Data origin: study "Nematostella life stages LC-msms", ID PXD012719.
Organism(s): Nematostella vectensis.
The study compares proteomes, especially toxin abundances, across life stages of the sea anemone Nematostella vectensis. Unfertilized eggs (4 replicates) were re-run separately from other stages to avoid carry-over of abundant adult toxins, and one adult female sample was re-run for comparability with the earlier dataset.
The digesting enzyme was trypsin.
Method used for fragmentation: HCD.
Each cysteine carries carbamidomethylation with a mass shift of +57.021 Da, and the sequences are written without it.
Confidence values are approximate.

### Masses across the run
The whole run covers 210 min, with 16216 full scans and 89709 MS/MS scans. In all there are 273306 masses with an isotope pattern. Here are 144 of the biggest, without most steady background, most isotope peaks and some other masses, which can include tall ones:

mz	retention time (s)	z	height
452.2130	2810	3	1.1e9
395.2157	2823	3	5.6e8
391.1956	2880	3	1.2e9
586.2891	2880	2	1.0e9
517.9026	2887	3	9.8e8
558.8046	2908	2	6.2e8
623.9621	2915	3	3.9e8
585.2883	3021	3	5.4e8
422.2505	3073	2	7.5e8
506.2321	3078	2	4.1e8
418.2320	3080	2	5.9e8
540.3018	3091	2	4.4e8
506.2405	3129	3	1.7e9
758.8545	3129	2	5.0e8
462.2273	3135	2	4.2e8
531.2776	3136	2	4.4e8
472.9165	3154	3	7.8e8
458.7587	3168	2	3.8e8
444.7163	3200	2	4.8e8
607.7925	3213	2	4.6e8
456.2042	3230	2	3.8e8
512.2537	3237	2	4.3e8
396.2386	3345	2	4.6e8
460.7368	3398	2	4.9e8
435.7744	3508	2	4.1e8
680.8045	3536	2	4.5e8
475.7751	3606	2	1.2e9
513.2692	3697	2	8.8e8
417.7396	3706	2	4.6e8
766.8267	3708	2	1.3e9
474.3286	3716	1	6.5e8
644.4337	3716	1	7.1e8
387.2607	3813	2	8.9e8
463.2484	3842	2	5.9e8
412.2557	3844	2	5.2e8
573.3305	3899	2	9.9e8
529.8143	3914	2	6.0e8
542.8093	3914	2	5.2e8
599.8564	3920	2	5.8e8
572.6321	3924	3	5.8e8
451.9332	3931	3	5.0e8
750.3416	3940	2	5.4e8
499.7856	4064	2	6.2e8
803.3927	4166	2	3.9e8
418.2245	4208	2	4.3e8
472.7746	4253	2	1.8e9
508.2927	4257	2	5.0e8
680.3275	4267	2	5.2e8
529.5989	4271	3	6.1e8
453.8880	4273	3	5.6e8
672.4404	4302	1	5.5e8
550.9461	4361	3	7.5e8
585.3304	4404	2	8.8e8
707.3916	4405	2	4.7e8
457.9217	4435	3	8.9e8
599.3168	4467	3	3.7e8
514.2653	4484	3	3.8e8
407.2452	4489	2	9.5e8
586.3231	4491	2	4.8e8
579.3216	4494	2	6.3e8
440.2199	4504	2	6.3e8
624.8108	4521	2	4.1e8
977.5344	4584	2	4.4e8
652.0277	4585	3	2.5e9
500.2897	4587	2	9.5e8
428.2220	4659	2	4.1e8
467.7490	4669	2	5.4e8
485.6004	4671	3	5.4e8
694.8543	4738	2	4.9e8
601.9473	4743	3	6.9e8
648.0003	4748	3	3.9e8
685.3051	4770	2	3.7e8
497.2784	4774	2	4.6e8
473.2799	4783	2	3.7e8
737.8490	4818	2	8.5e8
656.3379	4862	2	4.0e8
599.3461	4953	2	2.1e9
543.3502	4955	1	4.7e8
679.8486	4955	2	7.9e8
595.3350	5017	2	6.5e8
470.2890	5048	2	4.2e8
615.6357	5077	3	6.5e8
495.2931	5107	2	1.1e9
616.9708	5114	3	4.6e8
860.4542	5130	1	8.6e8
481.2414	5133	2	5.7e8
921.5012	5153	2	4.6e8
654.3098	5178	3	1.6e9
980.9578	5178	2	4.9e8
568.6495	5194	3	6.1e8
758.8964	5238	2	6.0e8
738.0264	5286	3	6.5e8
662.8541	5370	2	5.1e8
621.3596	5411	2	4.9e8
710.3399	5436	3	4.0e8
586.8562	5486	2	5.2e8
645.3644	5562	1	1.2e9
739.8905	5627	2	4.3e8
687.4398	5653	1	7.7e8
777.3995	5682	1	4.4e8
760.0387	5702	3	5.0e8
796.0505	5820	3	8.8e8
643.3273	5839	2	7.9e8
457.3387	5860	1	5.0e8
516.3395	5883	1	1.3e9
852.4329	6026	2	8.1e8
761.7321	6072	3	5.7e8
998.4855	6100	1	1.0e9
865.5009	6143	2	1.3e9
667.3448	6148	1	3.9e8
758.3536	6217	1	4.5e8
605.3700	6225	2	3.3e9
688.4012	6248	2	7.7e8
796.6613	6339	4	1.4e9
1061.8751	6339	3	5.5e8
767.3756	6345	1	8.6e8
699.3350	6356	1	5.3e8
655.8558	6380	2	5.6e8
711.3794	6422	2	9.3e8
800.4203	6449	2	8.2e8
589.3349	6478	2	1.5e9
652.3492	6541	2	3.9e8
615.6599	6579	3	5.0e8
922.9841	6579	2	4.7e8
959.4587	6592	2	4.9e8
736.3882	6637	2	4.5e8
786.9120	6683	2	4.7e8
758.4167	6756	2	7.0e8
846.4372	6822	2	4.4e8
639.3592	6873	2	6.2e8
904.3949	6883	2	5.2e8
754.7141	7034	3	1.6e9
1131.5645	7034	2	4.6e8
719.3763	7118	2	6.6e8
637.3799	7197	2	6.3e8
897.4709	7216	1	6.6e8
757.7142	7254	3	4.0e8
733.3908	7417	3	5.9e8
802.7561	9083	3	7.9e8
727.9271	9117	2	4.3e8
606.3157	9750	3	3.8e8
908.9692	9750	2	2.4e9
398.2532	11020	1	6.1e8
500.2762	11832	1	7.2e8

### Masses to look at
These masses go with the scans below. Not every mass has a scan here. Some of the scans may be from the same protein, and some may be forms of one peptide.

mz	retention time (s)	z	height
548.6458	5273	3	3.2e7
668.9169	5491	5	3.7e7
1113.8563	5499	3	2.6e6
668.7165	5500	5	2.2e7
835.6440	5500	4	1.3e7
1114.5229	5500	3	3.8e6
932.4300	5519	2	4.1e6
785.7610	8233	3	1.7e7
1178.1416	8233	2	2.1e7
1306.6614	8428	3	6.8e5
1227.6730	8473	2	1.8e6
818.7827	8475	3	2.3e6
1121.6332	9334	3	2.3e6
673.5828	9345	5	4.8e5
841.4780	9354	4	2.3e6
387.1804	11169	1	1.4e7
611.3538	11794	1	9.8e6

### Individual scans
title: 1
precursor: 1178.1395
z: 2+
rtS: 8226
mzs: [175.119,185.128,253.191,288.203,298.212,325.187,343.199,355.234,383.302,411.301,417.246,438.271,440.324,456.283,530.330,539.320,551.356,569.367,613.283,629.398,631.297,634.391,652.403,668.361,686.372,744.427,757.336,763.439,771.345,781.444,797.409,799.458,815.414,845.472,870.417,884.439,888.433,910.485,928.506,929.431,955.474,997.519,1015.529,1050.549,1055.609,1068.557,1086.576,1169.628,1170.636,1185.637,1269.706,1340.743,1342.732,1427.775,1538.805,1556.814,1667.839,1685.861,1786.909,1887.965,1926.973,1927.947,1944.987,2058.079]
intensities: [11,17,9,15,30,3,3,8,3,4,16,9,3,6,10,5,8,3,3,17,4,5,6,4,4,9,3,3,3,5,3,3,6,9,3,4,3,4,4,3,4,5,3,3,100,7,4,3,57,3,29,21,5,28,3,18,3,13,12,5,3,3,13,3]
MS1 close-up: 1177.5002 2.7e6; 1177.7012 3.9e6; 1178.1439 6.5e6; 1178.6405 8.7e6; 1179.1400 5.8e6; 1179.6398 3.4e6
Identified fragments:
- y1 +R, 175.119
- y2 +L, 288.203
- y3 +E, 417.246
- y4 +I, 530.330
- y5 +V, 629.398
- y6 +D, 744.427
- y7 +T, 845.472
- y9 +PL, 1055.609
- y10 +D, 1170.636
- y11 +V, 1269.706
- y12 +A, 1340.743
- y13 +S, 1427.775
- y14 +E, 1556.814
- y15 +E, 1685.861
- y16 +T, 1786.909
- y17 +T, 1887.965
- y18 +G, 1944.987
- y19 +L, 2058.079
- b2 +IA, 185.128
- b3 +I, 298.212
- b4 +L, 411.301
- b6 +GT, 569.367
- b8 +TE, 799.458
- b9 +E, 928.506
- b10 +S, 1015.529
- b11 +A, 1086.576
- b12 +V, 1185.637
- y14-H2O, 1538.805
- y15-H2O, 1667.839
- y18-H2O, 1926.973
- y18-NH3, 1927.947
- b6-H2O, 551.356
- b7-H2O, 652.403
- b8-H2O, 781.444
- b9-H2O, 910.485
- b10-H2O, 997.519
- b11-H2O, 1068.557
- a4, 383.302
- precursor-NH3^2, 1169.628
- int. AILG, 355.234
Assignment: IAILGTTEESAVDPLTDVIELR
Posterior probability: 99%
Source protein: Uncharacterized protein (NEMVEDRAFT_v1g70014, A7S7J7)

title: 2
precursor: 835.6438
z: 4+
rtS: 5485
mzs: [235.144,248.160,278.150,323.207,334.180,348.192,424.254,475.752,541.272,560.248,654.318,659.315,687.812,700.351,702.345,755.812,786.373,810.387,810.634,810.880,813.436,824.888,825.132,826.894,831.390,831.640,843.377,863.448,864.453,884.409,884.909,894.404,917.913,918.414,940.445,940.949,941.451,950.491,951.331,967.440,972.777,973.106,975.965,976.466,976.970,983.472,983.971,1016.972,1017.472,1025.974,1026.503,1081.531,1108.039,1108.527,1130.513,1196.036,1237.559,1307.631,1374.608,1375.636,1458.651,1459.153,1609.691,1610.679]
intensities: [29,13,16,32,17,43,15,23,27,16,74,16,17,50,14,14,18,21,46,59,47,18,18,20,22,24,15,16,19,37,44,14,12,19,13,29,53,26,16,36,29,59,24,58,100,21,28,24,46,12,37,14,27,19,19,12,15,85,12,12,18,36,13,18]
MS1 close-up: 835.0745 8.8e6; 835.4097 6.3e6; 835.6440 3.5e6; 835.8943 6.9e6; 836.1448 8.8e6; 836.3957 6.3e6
Identified fragments:
- y2 +TK, 248.160
- y6, 700.351
- y7 +L, 813.436
- y8 +H, 950.491
- y8^2, 475.752
- y9 +M, 1081.531
- y9^2, 541.272
- y11 +PE, 1307.631
- y11^2, 654.318
- y16^2, 983.472
- y24^2, 1458.651
- y24^3, 972.777
- y27^4 +PPK, 810.387
- b4, 424.254
- b8, 864.453
- b10 +DE, 1108.527
- b11 +E, 1237.559
- b12 +H, 1374.608
- b12^2, 687.812
- b16^2, 967.440
- b17^2 +V, 1016.972
- b3-H2O, 278.150
- b15-H2O^2, 884.909
- precursor-NH3^4, 831.390
- int. PPK, 323.207
- int. PEWF, 560.248
- int. PEWFV, 659.315
- y27^4 isotope, 810.634
- y27^4 2nd isotope, 810.880
- precursor-NH3^4 isotope, 831.640
- y24^3 isotope, 973.106
- y16^2 isotope, 983.971
- b17^2 isotope, 1017.472
- y24^2 isotope, 1459.153
Assignment: TPPKPVDEDEEHPEWFVPEMHLSTYTTK
Posterior probability: 90%
Source protein: Uncharacterized protein (NEMVEDRAFT_v1g70014, A7S7J7)

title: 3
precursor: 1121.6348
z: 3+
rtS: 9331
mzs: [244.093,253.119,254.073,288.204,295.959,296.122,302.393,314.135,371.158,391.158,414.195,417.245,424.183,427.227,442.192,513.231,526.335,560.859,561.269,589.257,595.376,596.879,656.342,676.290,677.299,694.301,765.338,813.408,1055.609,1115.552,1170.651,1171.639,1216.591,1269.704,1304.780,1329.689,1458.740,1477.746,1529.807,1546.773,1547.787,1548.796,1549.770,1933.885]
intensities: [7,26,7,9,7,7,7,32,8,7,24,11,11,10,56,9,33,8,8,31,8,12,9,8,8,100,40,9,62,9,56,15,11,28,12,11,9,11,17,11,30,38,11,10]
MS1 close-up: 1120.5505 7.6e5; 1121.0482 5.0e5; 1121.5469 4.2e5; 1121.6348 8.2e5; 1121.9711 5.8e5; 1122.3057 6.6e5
Identified fragments:
- y2 +LR, 288.204
- y3 +E, 417.245
- y9, 1055.609
- y11 +VD, 1269.704
- b5, 526.335
- b11^2, 560.859
Assignment: LANKVPVVSVIAILGTTEESAVDPLTDVIELR at M+1
Posterior probability: 60%
Source protein: Uncharacterized protein (NEMVEDRAFT_v1g70014, A7S7J7), if the peptide is right

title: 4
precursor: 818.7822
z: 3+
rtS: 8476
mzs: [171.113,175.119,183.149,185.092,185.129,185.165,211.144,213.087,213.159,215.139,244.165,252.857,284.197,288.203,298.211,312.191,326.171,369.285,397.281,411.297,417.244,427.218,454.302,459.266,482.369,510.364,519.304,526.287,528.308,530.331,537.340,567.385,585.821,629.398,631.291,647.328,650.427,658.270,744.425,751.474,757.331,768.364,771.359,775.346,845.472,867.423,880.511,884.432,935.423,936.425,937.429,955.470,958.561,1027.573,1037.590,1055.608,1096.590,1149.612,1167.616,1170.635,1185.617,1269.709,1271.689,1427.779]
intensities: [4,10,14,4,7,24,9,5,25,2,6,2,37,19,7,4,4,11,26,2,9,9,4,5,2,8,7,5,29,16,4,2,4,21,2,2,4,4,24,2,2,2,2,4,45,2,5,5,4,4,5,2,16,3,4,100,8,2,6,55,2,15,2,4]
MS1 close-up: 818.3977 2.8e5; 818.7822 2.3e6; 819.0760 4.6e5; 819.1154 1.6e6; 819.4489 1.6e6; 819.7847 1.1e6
Relative to scan 1, this peptide measures about 99.06 Da heavier. The peaks in common include that scan's y4, y5, y6, y7, y9, y10, y11 and y13. Moved by the same mass: that scan's b2 to 284.197 (b3 here), b3 to 397.281 (b4 here), b4 to 510.364 (b5 here), b9 to 1027.573 (b10 here).
Identified fragments:
- y1 +R, 175.119
- y2 +L, 288.203
- y3 +E, 417.244
- y4 +I, 530.331
- y5 +V, 629.398
- y6 +D, 744.425
- y7 +T, 845.472
- y8 +L, 958.561
- y9 +P, 1055.608
- y9^2, 528.308
- y10 +D, 1170.635
- y10^2, 585.821
- y11 +V, 1269.709
- y13 +SA, 1427.779
- b2 +VI, 213.159
- b3 +A, 284.197
- b4 +I, 397.281
- b5 +L, 510.364
- b6 +G, 567.385
- b10, 1027.573
- y9-H2O, 1037.590
- y9-H2O^2, 519.304
- b7-H2O, 650.427
- b8-H2O, 751.474
- b9-H2O, 880.511
- b11-H2O, 1096.590
- b12-H2O, 1167.616
- a2, 185.165
- a4, 369.285
- a5, 482.369
- int. LG, 171.113
- int. PL-CO, 183.149
- int. DP-CO, 185.092
- int. IA, 185.129
- int. PL, 211.144
- int. DP, 213.087
- int. LT, 215.139
- int. IAI, 298.211
- int. PLT, 312.191
- int. DPL, 326.171
- int. IAIL, 411.297
- int. DPLT, 427.218
- int. PLTDV, 526.287
Assignment: VIAILGTTEESAVDPLTDVIELR
Posterior probability: 99%
Source protein: Uncharacterized protein (NEMVEDRAFT_v1g70014, A7S7J7)

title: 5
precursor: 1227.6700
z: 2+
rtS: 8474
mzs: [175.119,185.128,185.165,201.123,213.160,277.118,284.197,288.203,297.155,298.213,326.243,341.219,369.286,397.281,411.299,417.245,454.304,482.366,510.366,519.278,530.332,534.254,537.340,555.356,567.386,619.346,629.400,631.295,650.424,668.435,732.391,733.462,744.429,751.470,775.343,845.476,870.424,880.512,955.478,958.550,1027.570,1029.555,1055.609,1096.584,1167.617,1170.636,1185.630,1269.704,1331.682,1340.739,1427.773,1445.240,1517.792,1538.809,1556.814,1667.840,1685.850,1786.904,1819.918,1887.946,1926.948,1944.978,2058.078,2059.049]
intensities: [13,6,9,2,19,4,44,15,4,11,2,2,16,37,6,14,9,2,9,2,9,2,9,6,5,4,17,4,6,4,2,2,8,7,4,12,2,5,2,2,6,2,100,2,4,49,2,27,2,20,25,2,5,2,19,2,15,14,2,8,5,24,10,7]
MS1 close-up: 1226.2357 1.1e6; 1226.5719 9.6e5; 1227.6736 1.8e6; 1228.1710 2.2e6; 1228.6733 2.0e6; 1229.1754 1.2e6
Same neutral mass as scan 4, at another charge and at about the same time. The peaks in common include scan 4's y5, y6, y7, y8, y9, y10, y11 and y13.
Identified fragments:
- y1 +R, 175.119
- y2 +L, 288.203
- y3 +E, 417.245
- y4 +I, 530.332
- y5 +V, 629.400
- y6 +D, 744.429
- y7 +T, 845.476
- y8 +L, 958.550
- y9 +P, 1055.609
- y10 +D, 1170.636
- y11 +V, 1269.704
- y12 +A, 1340.739
- y13 +S, 1427.773
- y14 +E, 1556.814
- y15 +E, 1685.850
- y16 +T, 1786.904
- y17 +T, 1887.946
- y18 +G, 1944.978
- y19 +L, 2058.078
- b2 +VI, 213.160
- b3 +A, 284.197
- b4 +I, 397.281
- b5 +L, 510.366
- b6 +G, 567.386
- b7 +T, 668.435
- b10 +TEE, 1027.570
- b12 +SA, 1185.630
- y14-H2O, 1538.809
- y15-H2O, 1667.840
- y18-H2O, 1926.948
- b7-H2O, 650.424
- b8-H2O, 751.470
- b9-H2O, 880.512
- b11-H2O, 1096.584
- b12-H2O, 1167.617
- a2, 185.165
- a4, 369.286
- int. IA, 185.128
- int. IAI, 298.213
- int. IAIL, 411.299
Assignment: VIAILGTTEESAVDPLTDVIELR
Posterior probability: 99%
Source protein: Uncharacterized protein (NEMVEDRAFT_v1g70014, A7S7J7)

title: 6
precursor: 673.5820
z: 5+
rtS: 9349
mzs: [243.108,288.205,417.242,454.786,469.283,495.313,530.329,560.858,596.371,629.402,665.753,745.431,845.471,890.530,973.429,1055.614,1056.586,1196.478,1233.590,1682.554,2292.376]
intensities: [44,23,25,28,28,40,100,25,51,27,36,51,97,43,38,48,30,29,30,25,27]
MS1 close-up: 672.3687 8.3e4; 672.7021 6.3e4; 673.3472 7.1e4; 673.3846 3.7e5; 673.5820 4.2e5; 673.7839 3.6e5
Identified fragments:
- y2 +LR, 288.205
- y3 +E, 417.242
- y4 +I, 530.329
- y5 +V, 629.402
- y7 +TD, 845.471
- y9 +PL, 1055.614
- b9^2, 454.786
- b11^2 +VI, 560.858
- b12^2 +A, 596.371
- b9-H2O, 890.530
- b10-H2O^2, 495.313
Assignment: LANKVPVVSVIAILGTTEESAVDPLTDVIELR at M+2
Posterior probability: 90%
Source protein: Uncharacterized protein (NEMVEDRAFT_v1g70014, A7S7J7)

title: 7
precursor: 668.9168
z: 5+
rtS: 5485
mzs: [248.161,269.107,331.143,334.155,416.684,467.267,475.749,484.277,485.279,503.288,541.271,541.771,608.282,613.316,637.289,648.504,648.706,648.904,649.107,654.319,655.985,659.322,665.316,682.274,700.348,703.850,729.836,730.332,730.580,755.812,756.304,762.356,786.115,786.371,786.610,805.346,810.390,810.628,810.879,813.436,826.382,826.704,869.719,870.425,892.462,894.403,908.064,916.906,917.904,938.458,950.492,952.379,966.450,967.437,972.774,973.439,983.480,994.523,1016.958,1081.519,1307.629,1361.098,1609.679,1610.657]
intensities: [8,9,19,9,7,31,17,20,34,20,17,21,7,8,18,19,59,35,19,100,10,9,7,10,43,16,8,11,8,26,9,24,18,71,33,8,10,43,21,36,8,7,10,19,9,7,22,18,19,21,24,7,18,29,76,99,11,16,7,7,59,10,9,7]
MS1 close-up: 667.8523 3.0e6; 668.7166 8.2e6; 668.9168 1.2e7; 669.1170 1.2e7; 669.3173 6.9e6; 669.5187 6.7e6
Identified fragments:
- y2 +TK, 248.161
- y5 +TYT, 613.316
- y6 +S, 700.348
- y7 +L, 813.436
- y8 +H, 950.492
- y8^2, 475.749
- y9^2 +M, 541.271
- y11 +PE, 1307.629
- y11^2, 654.319
- y12^2 +V, 703.850
- y14^2 +WF, 870.425
- y16^2 +PE, 983.480
- y16^3, 655.985
- y24^3, 972.774
- y27^5 +PPK, 648.504
- b16^2, 967.437
- b17^2 +V, 1016.958
- precursor-NH3^5, 665.316
- int. PEMHL, 608.282
- int. PEWFV, 659.322
- y9^2 isotope, 541.771
- y27^5 isotope, 648.706
- y27^5 2nd isotope, 648.904
- y27^5 3rd isotope, 649.107
Assignment: TPPKPVDEDEEHPEWFVPEMHLSTYTTK at M+1
Posterior probability: 90%
Source protein: Uncharacterized protein (NEMVEDRAFT_v1g70014, A7S7J7)

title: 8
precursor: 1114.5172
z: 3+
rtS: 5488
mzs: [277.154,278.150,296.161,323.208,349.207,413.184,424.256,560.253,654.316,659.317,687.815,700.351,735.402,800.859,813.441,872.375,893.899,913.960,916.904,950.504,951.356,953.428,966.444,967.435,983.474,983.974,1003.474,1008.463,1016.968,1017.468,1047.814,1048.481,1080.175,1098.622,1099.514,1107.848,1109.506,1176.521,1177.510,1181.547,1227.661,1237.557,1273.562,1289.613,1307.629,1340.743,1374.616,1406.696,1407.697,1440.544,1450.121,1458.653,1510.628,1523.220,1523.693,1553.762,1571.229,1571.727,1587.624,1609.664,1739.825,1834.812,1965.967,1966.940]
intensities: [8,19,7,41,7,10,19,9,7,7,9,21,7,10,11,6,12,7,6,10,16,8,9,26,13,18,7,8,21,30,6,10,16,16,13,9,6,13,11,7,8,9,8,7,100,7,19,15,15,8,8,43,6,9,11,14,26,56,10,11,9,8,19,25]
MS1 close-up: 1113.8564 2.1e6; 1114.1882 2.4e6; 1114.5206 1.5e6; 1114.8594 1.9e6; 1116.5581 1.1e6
Identified fragments:
- y3 +TTK, 349.207
- y6 +STY, 700.351
- y7 +L, 813.441
- y11, 1307.629
- y11^2, 654.316
- y12 +V, 1406.696
- y13 +F, 1553.762
- y16^2 +PEW, 983.474
- y24^2, 1458.653
- y26^2 +PK, 1571.229
- y27^3 +P, 1080.175
- b3 +TPP, 296.161
- b4 +K, 424.256
- b7 +PVD, 735.402
- b11, 1237.557
- b12 +H, 1374.616
- b12^2, 687.815
- b14^2 +PE, 800.859
- b15^2 +W, 893.899
- b16^2 +F, 967.435
- b17^2 +V, 1016.968
- y11-H2O, 1289.613
- b3-H2O, 278.150
- b17-NH3^2, 1008.463
- precursor-H2O^3, 1107.848
- int. PPK, 323.208
- int. PEW, 413.184
- int. PEWF, 560.253
- int. PEWFV, 659.317
- y16^2 isotope, 983.974
- b17^2 isotope, 1017.468
- y12 isotope, 1407.697
- y26^2 isotope, 1571.727
Assignment: TPPKPVDEDEEHPEWFVPEMHLSTYTTK at M+2
Posterior probability: 90%
Source protein: Uncharacterized protein (NEMVEDRAFT_v1g70014, A7S7J7)

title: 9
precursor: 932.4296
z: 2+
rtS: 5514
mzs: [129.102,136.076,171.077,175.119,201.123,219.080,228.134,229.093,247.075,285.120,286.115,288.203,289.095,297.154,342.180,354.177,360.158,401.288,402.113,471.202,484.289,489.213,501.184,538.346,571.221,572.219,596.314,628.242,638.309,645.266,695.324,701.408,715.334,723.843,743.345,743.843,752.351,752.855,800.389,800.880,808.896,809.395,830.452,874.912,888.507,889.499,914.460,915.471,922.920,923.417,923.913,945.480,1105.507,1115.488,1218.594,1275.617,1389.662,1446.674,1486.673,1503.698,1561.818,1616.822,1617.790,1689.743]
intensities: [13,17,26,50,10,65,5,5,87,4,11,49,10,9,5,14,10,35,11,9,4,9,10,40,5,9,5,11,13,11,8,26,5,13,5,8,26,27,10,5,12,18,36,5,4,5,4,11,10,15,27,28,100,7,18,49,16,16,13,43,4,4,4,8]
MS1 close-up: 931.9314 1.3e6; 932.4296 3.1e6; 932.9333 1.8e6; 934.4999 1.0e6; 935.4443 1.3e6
Identified fragments:
- y1 +R, 175.119
- y2 +I, 288.203
- y3 +I, 401.288
- y4 +H, 538.346
- y5 +Y, 701.408
- y6 +E, 830.452
- y7 +D, 945.480
- y8 +C, 1105.507
- y9 +I, 1218.594
- y10 +G, 1275.617
- y10^2, 638.309
- y11 +N, 1389.662
- y12 +G, 1446.674
- y12^2, 723.843
- y13 +G, 1503.698
- y13^2, 752.351
- y14^2 +L, 808.896
- b2 +DM, 247.075
- b3 +L, 360.158
- b7, 645.266
- y12-NH3^2, 715.334
- y13-NH3, 1486.673
- y13-H2O^2, 743.345
- y13-NH3^2, 743.843
- y14-NH3^2, 800.389
- b6-NH3, 571.221
- b7-NH3, 628.242
- a2, 219.080
- precursor-H2O^2, 922.920
- precursor-NH3^2, 923.417
- int. LGG, 228.134
- int. GGN, 229.093
- int. GGNG, 286.115
- imm. Y, 136.076
- y13^2 isotope, 752.855
- y14^2 isotope, 809.395
- precursor-NH3^2 isotope, 923.913
Assignment: DMLGGNGICDEYHIIR at M+1
Posterior probability: 99%
Source protein: glutaryl-CoA dehydrogenase (ETF) (NEMVEDRAFT_v1g159736, A7RKC0)

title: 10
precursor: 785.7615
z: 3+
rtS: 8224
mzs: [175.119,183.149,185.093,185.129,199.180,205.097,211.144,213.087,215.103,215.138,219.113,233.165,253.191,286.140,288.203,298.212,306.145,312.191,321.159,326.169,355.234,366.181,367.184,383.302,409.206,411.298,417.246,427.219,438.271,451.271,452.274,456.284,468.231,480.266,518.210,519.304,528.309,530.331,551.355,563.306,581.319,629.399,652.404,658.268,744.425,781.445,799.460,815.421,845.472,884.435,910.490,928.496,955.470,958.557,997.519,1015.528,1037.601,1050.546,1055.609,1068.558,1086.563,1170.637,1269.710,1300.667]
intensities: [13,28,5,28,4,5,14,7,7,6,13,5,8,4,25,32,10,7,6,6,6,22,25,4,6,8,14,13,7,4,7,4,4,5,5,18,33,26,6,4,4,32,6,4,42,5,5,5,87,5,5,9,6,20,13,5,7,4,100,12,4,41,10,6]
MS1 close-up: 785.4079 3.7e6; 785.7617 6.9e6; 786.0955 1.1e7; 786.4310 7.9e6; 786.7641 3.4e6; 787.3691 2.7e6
The same neutral mass as scan 1, at another charge and at about the same time. The peaks in common include that scan's y3, y4, y5, y6, y7, y9, y10 and y11.
Identified fragments:
- y1 +R, 175.119
- y2 +L, 288.203
- y3 +E, 417.246
- y4 +I, 530.331
- y5 +V, 629.399
- y6 +D, 744.425
- y7 +T, 845.472
- y8 +L, 958.557
- y9 +P, 1055.609
- y9^2, 528.309
- y10 +D, 1170.637
- y11 +V, 1269.710
- b2 +IA, 185.129
- b3 +I, 298.212
- b4 +L, 411.298
- b8, 799.460
- b9 +E, 928.496
- b10 +S, 1015.528
- b11 +A, 1086.563
- b13 +VD, 1300.667
- y9-H2O, 1037.601
- y9-H2O^2, 519.304
- b6-H2O, 551.355
- b7-H2O, 652.404
- b8-H2O, 781.445
- b9-H2O, 910.490
- b10-H2O, 997.519
- b11-H2O, 1068.558
- a4, 383.302
- int. PL-CO, 183.149
- int. DP-CO, 185.093
- int. PL, 211.144
- int. DP, 213.087
- int. VD, 215.103
- int. LT, 215.138
- int. AVD, 286.140
- int. PLT, 312.191
- int. DPL, 326.169
- int. AILG, 355.234
- int. DPLT, 427.219
Assignment: IAILGTTEESAVDPLTDVIELR
Posterior probability: 99%
Source protein: Uncharacterized protein (NEMVEDRAFT_v1g70014, A7S7J7)

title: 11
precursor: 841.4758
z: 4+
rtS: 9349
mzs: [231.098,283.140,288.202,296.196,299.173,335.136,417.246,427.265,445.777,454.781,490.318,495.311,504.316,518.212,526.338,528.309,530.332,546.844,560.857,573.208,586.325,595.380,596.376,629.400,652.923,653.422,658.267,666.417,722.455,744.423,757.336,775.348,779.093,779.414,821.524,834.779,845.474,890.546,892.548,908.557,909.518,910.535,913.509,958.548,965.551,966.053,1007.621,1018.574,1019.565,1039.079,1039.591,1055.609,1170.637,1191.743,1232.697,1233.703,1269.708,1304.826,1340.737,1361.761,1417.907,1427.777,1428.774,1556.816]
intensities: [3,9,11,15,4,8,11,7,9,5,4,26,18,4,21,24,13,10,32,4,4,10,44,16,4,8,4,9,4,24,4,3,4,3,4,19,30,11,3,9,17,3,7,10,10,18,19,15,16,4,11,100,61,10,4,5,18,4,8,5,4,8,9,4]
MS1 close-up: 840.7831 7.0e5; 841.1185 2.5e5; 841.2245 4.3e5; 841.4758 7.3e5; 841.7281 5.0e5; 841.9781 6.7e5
Identified fragments:
- y2 +LR, 288.202
- y3 +E, 417.246
- y4 +I, 530.332
- y5 +V, 629.400
- y6 +D, 744.423
- y7 +T, 845.474
- y8 +L, 958.548
- y9 +P, 1055.609
- y9^2, 528.309
- y10 +D, 1170.637
- y11 +V, 1269.708
- y12 +A, 1340.737
- y13 +S, 1427.777
- y14 +E, 1556.816
- b3 +LAN, 299.173
- b4 +K, 427.265
- b5 +V, 526.338
- b7 +PV, 722.455
- b8 +V, 821.524
- b9 +S, 908.557
- b9^2, 454.781
- b10 +V, 1007.621
- b10^2, 504.316
- b11^2 +I, 560.857
- b12 +A, 1191.743
- b12^2, 596.376
- b13 +I, 1304.826
- b13^2, 652.923
- b14 +L, 1417.907
- b9-H2O, 890.546
- b9-H2O^2, 445.777
- b10-H2O^2, 495.311
- int. TE, 231.098
- int. VPV, 296.196
- int. PVVSVI, 595.380
- b13^2 isotope, 653.422
- y13 isotope, 1428.774
Assignment: LANKVPVVSVIAILGTTEESAVDPLTDVIELR at M+1
Posterior probability: 99%
Source protein: Uncharacterized protein (NEMVEDRAFT_v1g70014, A7S7J7)

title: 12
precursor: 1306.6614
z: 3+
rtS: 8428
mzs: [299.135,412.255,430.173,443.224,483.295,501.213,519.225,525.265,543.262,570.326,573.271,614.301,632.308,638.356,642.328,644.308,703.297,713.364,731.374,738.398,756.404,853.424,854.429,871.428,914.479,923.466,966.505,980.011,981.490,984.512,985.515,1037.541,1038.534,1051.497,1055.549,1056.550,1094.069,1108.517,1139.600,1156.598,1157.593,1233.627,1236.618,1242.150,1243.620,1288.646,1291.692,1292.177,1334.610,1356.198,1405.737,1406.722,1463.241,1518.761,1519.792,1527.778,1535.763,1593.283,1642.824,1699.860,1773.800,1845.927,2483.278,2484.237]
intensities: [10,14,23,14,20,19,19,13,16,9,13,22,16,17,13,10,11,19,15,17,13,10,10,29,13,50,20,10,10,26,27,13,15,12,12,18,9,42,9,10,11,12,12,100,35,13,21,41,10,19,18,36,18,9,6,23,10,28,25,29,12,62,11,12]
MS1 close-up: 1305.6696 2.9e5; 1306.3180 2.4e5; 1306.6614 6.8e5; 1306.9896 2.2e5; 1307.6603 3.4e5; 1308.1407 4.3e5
Identified fragments:
- y9, 1051.497
- y10 +G, 1108.517
- y11 +K, 1236.618
- y13 +GL, 1406.722
- y14 +E, 1535.763
- y17 +PNV, 1845.927
- y17^2, 923.466
- y18^2 +L, 980.011
- y23, 2483.278
- y23^2, 1242.150
- y24^2 +V, 1291.692
- y25^2 +E, 1356.198
- y26^2 +V, 1405.737
- y27^2 +D, 1463.241
- y28^2 +E, 1527.778
- y29^2 +M, 1593.283
- y30^2 +V, 1642.824
- b6, 519.225
- b7 +I, 632.308
- b8 +V, 731.374
- b13, 1334.610
- y23-NH3^2, 1233.627
- b6-H2O, 501.213
- b7-H2O, 614.301
- b8-H2O, 713.364
- int. PAENL, 525.265
- int. PAENLL, 638.356
Assignment: ASATGMIVMEDVEVPAENLLPNVEGLKGPFSCLNSAR at M+2
Posterior probability: 90%
Source protein: glutaryl-CoA dehydrogenase (ETF) (NEMVEDRAFT_v1g159736, A7RKC0)

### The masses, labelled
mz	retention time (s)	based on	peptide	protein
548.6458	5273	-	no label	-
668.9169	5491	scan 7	TPPKPVDEDEEHPEWFVPEMHLSTYTTK at M+1	Uncharacterized protein (A7S7J7)
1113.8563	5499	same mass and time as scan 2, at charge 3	TPPKPVDEDEEHPEWFVPEMHLSTYTTK	Uncharacterized protein (A7S7J7)
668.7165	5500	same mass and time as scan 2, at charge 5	TPPKPVDEDEEHPEWFVPEMHLSTYTTK	Uncharacterized protein (A7S7J7)
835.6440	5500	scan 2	TPPKPVDEDEEHPEWFVPEMHLSTYTTK	Uncharacterized protein (A7S7J7)
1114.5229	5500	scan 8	TPPKPVDEDEEHPEWFVPEMHLSTYTTK at M+2	Uncharacterized protein (A7S7J7)
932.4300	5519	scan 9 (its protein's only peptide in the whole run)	DMLGGNGICDEYHIIR at M+1	glutaryl-CoA dehydrogenase (ETF) (A7RKC0) (rests on one peptide)
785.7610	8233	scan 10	IAILGTTEESAVDPLTDVIELR	Uncharacterized protein (A7S7J7)
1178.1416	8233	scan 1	IAILGTTEESAVDPLTDVIELR	Uncharacterized protein (A7S7J7)
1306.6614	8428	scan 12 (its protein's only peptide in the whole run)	ASATGMIVMEDVEVPAENLLPNVEGLKGPFSCLNSAR at M+2	glutaryl-CoA dehydrogenase (ETF) (A7RKC0) (rests on one peptide)
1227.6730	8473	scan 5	VIAILGTTEESAVDPLTDVIELR	Uncharacterized protein (A7S7J7)
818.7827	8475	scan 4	VIAILGTTEESAVDPLTDVIELR	Uncharacterized protein (A7S7J7)
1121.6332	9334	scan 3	LANKVPVVSVIAILGTTEESAVDPLTDVIELR at M+1 (uncertain)	Uncharacterized protein (A7S7J7), if the peptide is right
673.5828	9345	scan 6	LANKVPVVSVIAILGTTEESAVDPLTDVIELR at M+2	Uncharacterized protein (A7S7J7)
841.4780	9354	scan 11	LANKVPVVSVIAILGTTEESAVDPLTDVIELR at M+1	Uncharacterized protein (A7S7J7)
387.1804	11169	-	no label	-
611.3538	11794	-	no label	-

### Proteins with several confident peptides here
- Scans 1, 2, 4, 5, 6, 7, 8, 10 and 11: 4 peptides of Uncharacterized protein (NEMVEDRAFT_v1g70014, A7S7J7). These scans cover residues 322-353 and 381-408 of its 582 residues. Scan 3 may belong here too.
- Scans 9 and 12: 2 peptides of glutaryl-CoA dehydrogenase (ETF) (NEMVEDRAFT_v1g159736, A7RKC0). These scans cover residues 193-229 and 322-337 of its 371 residues.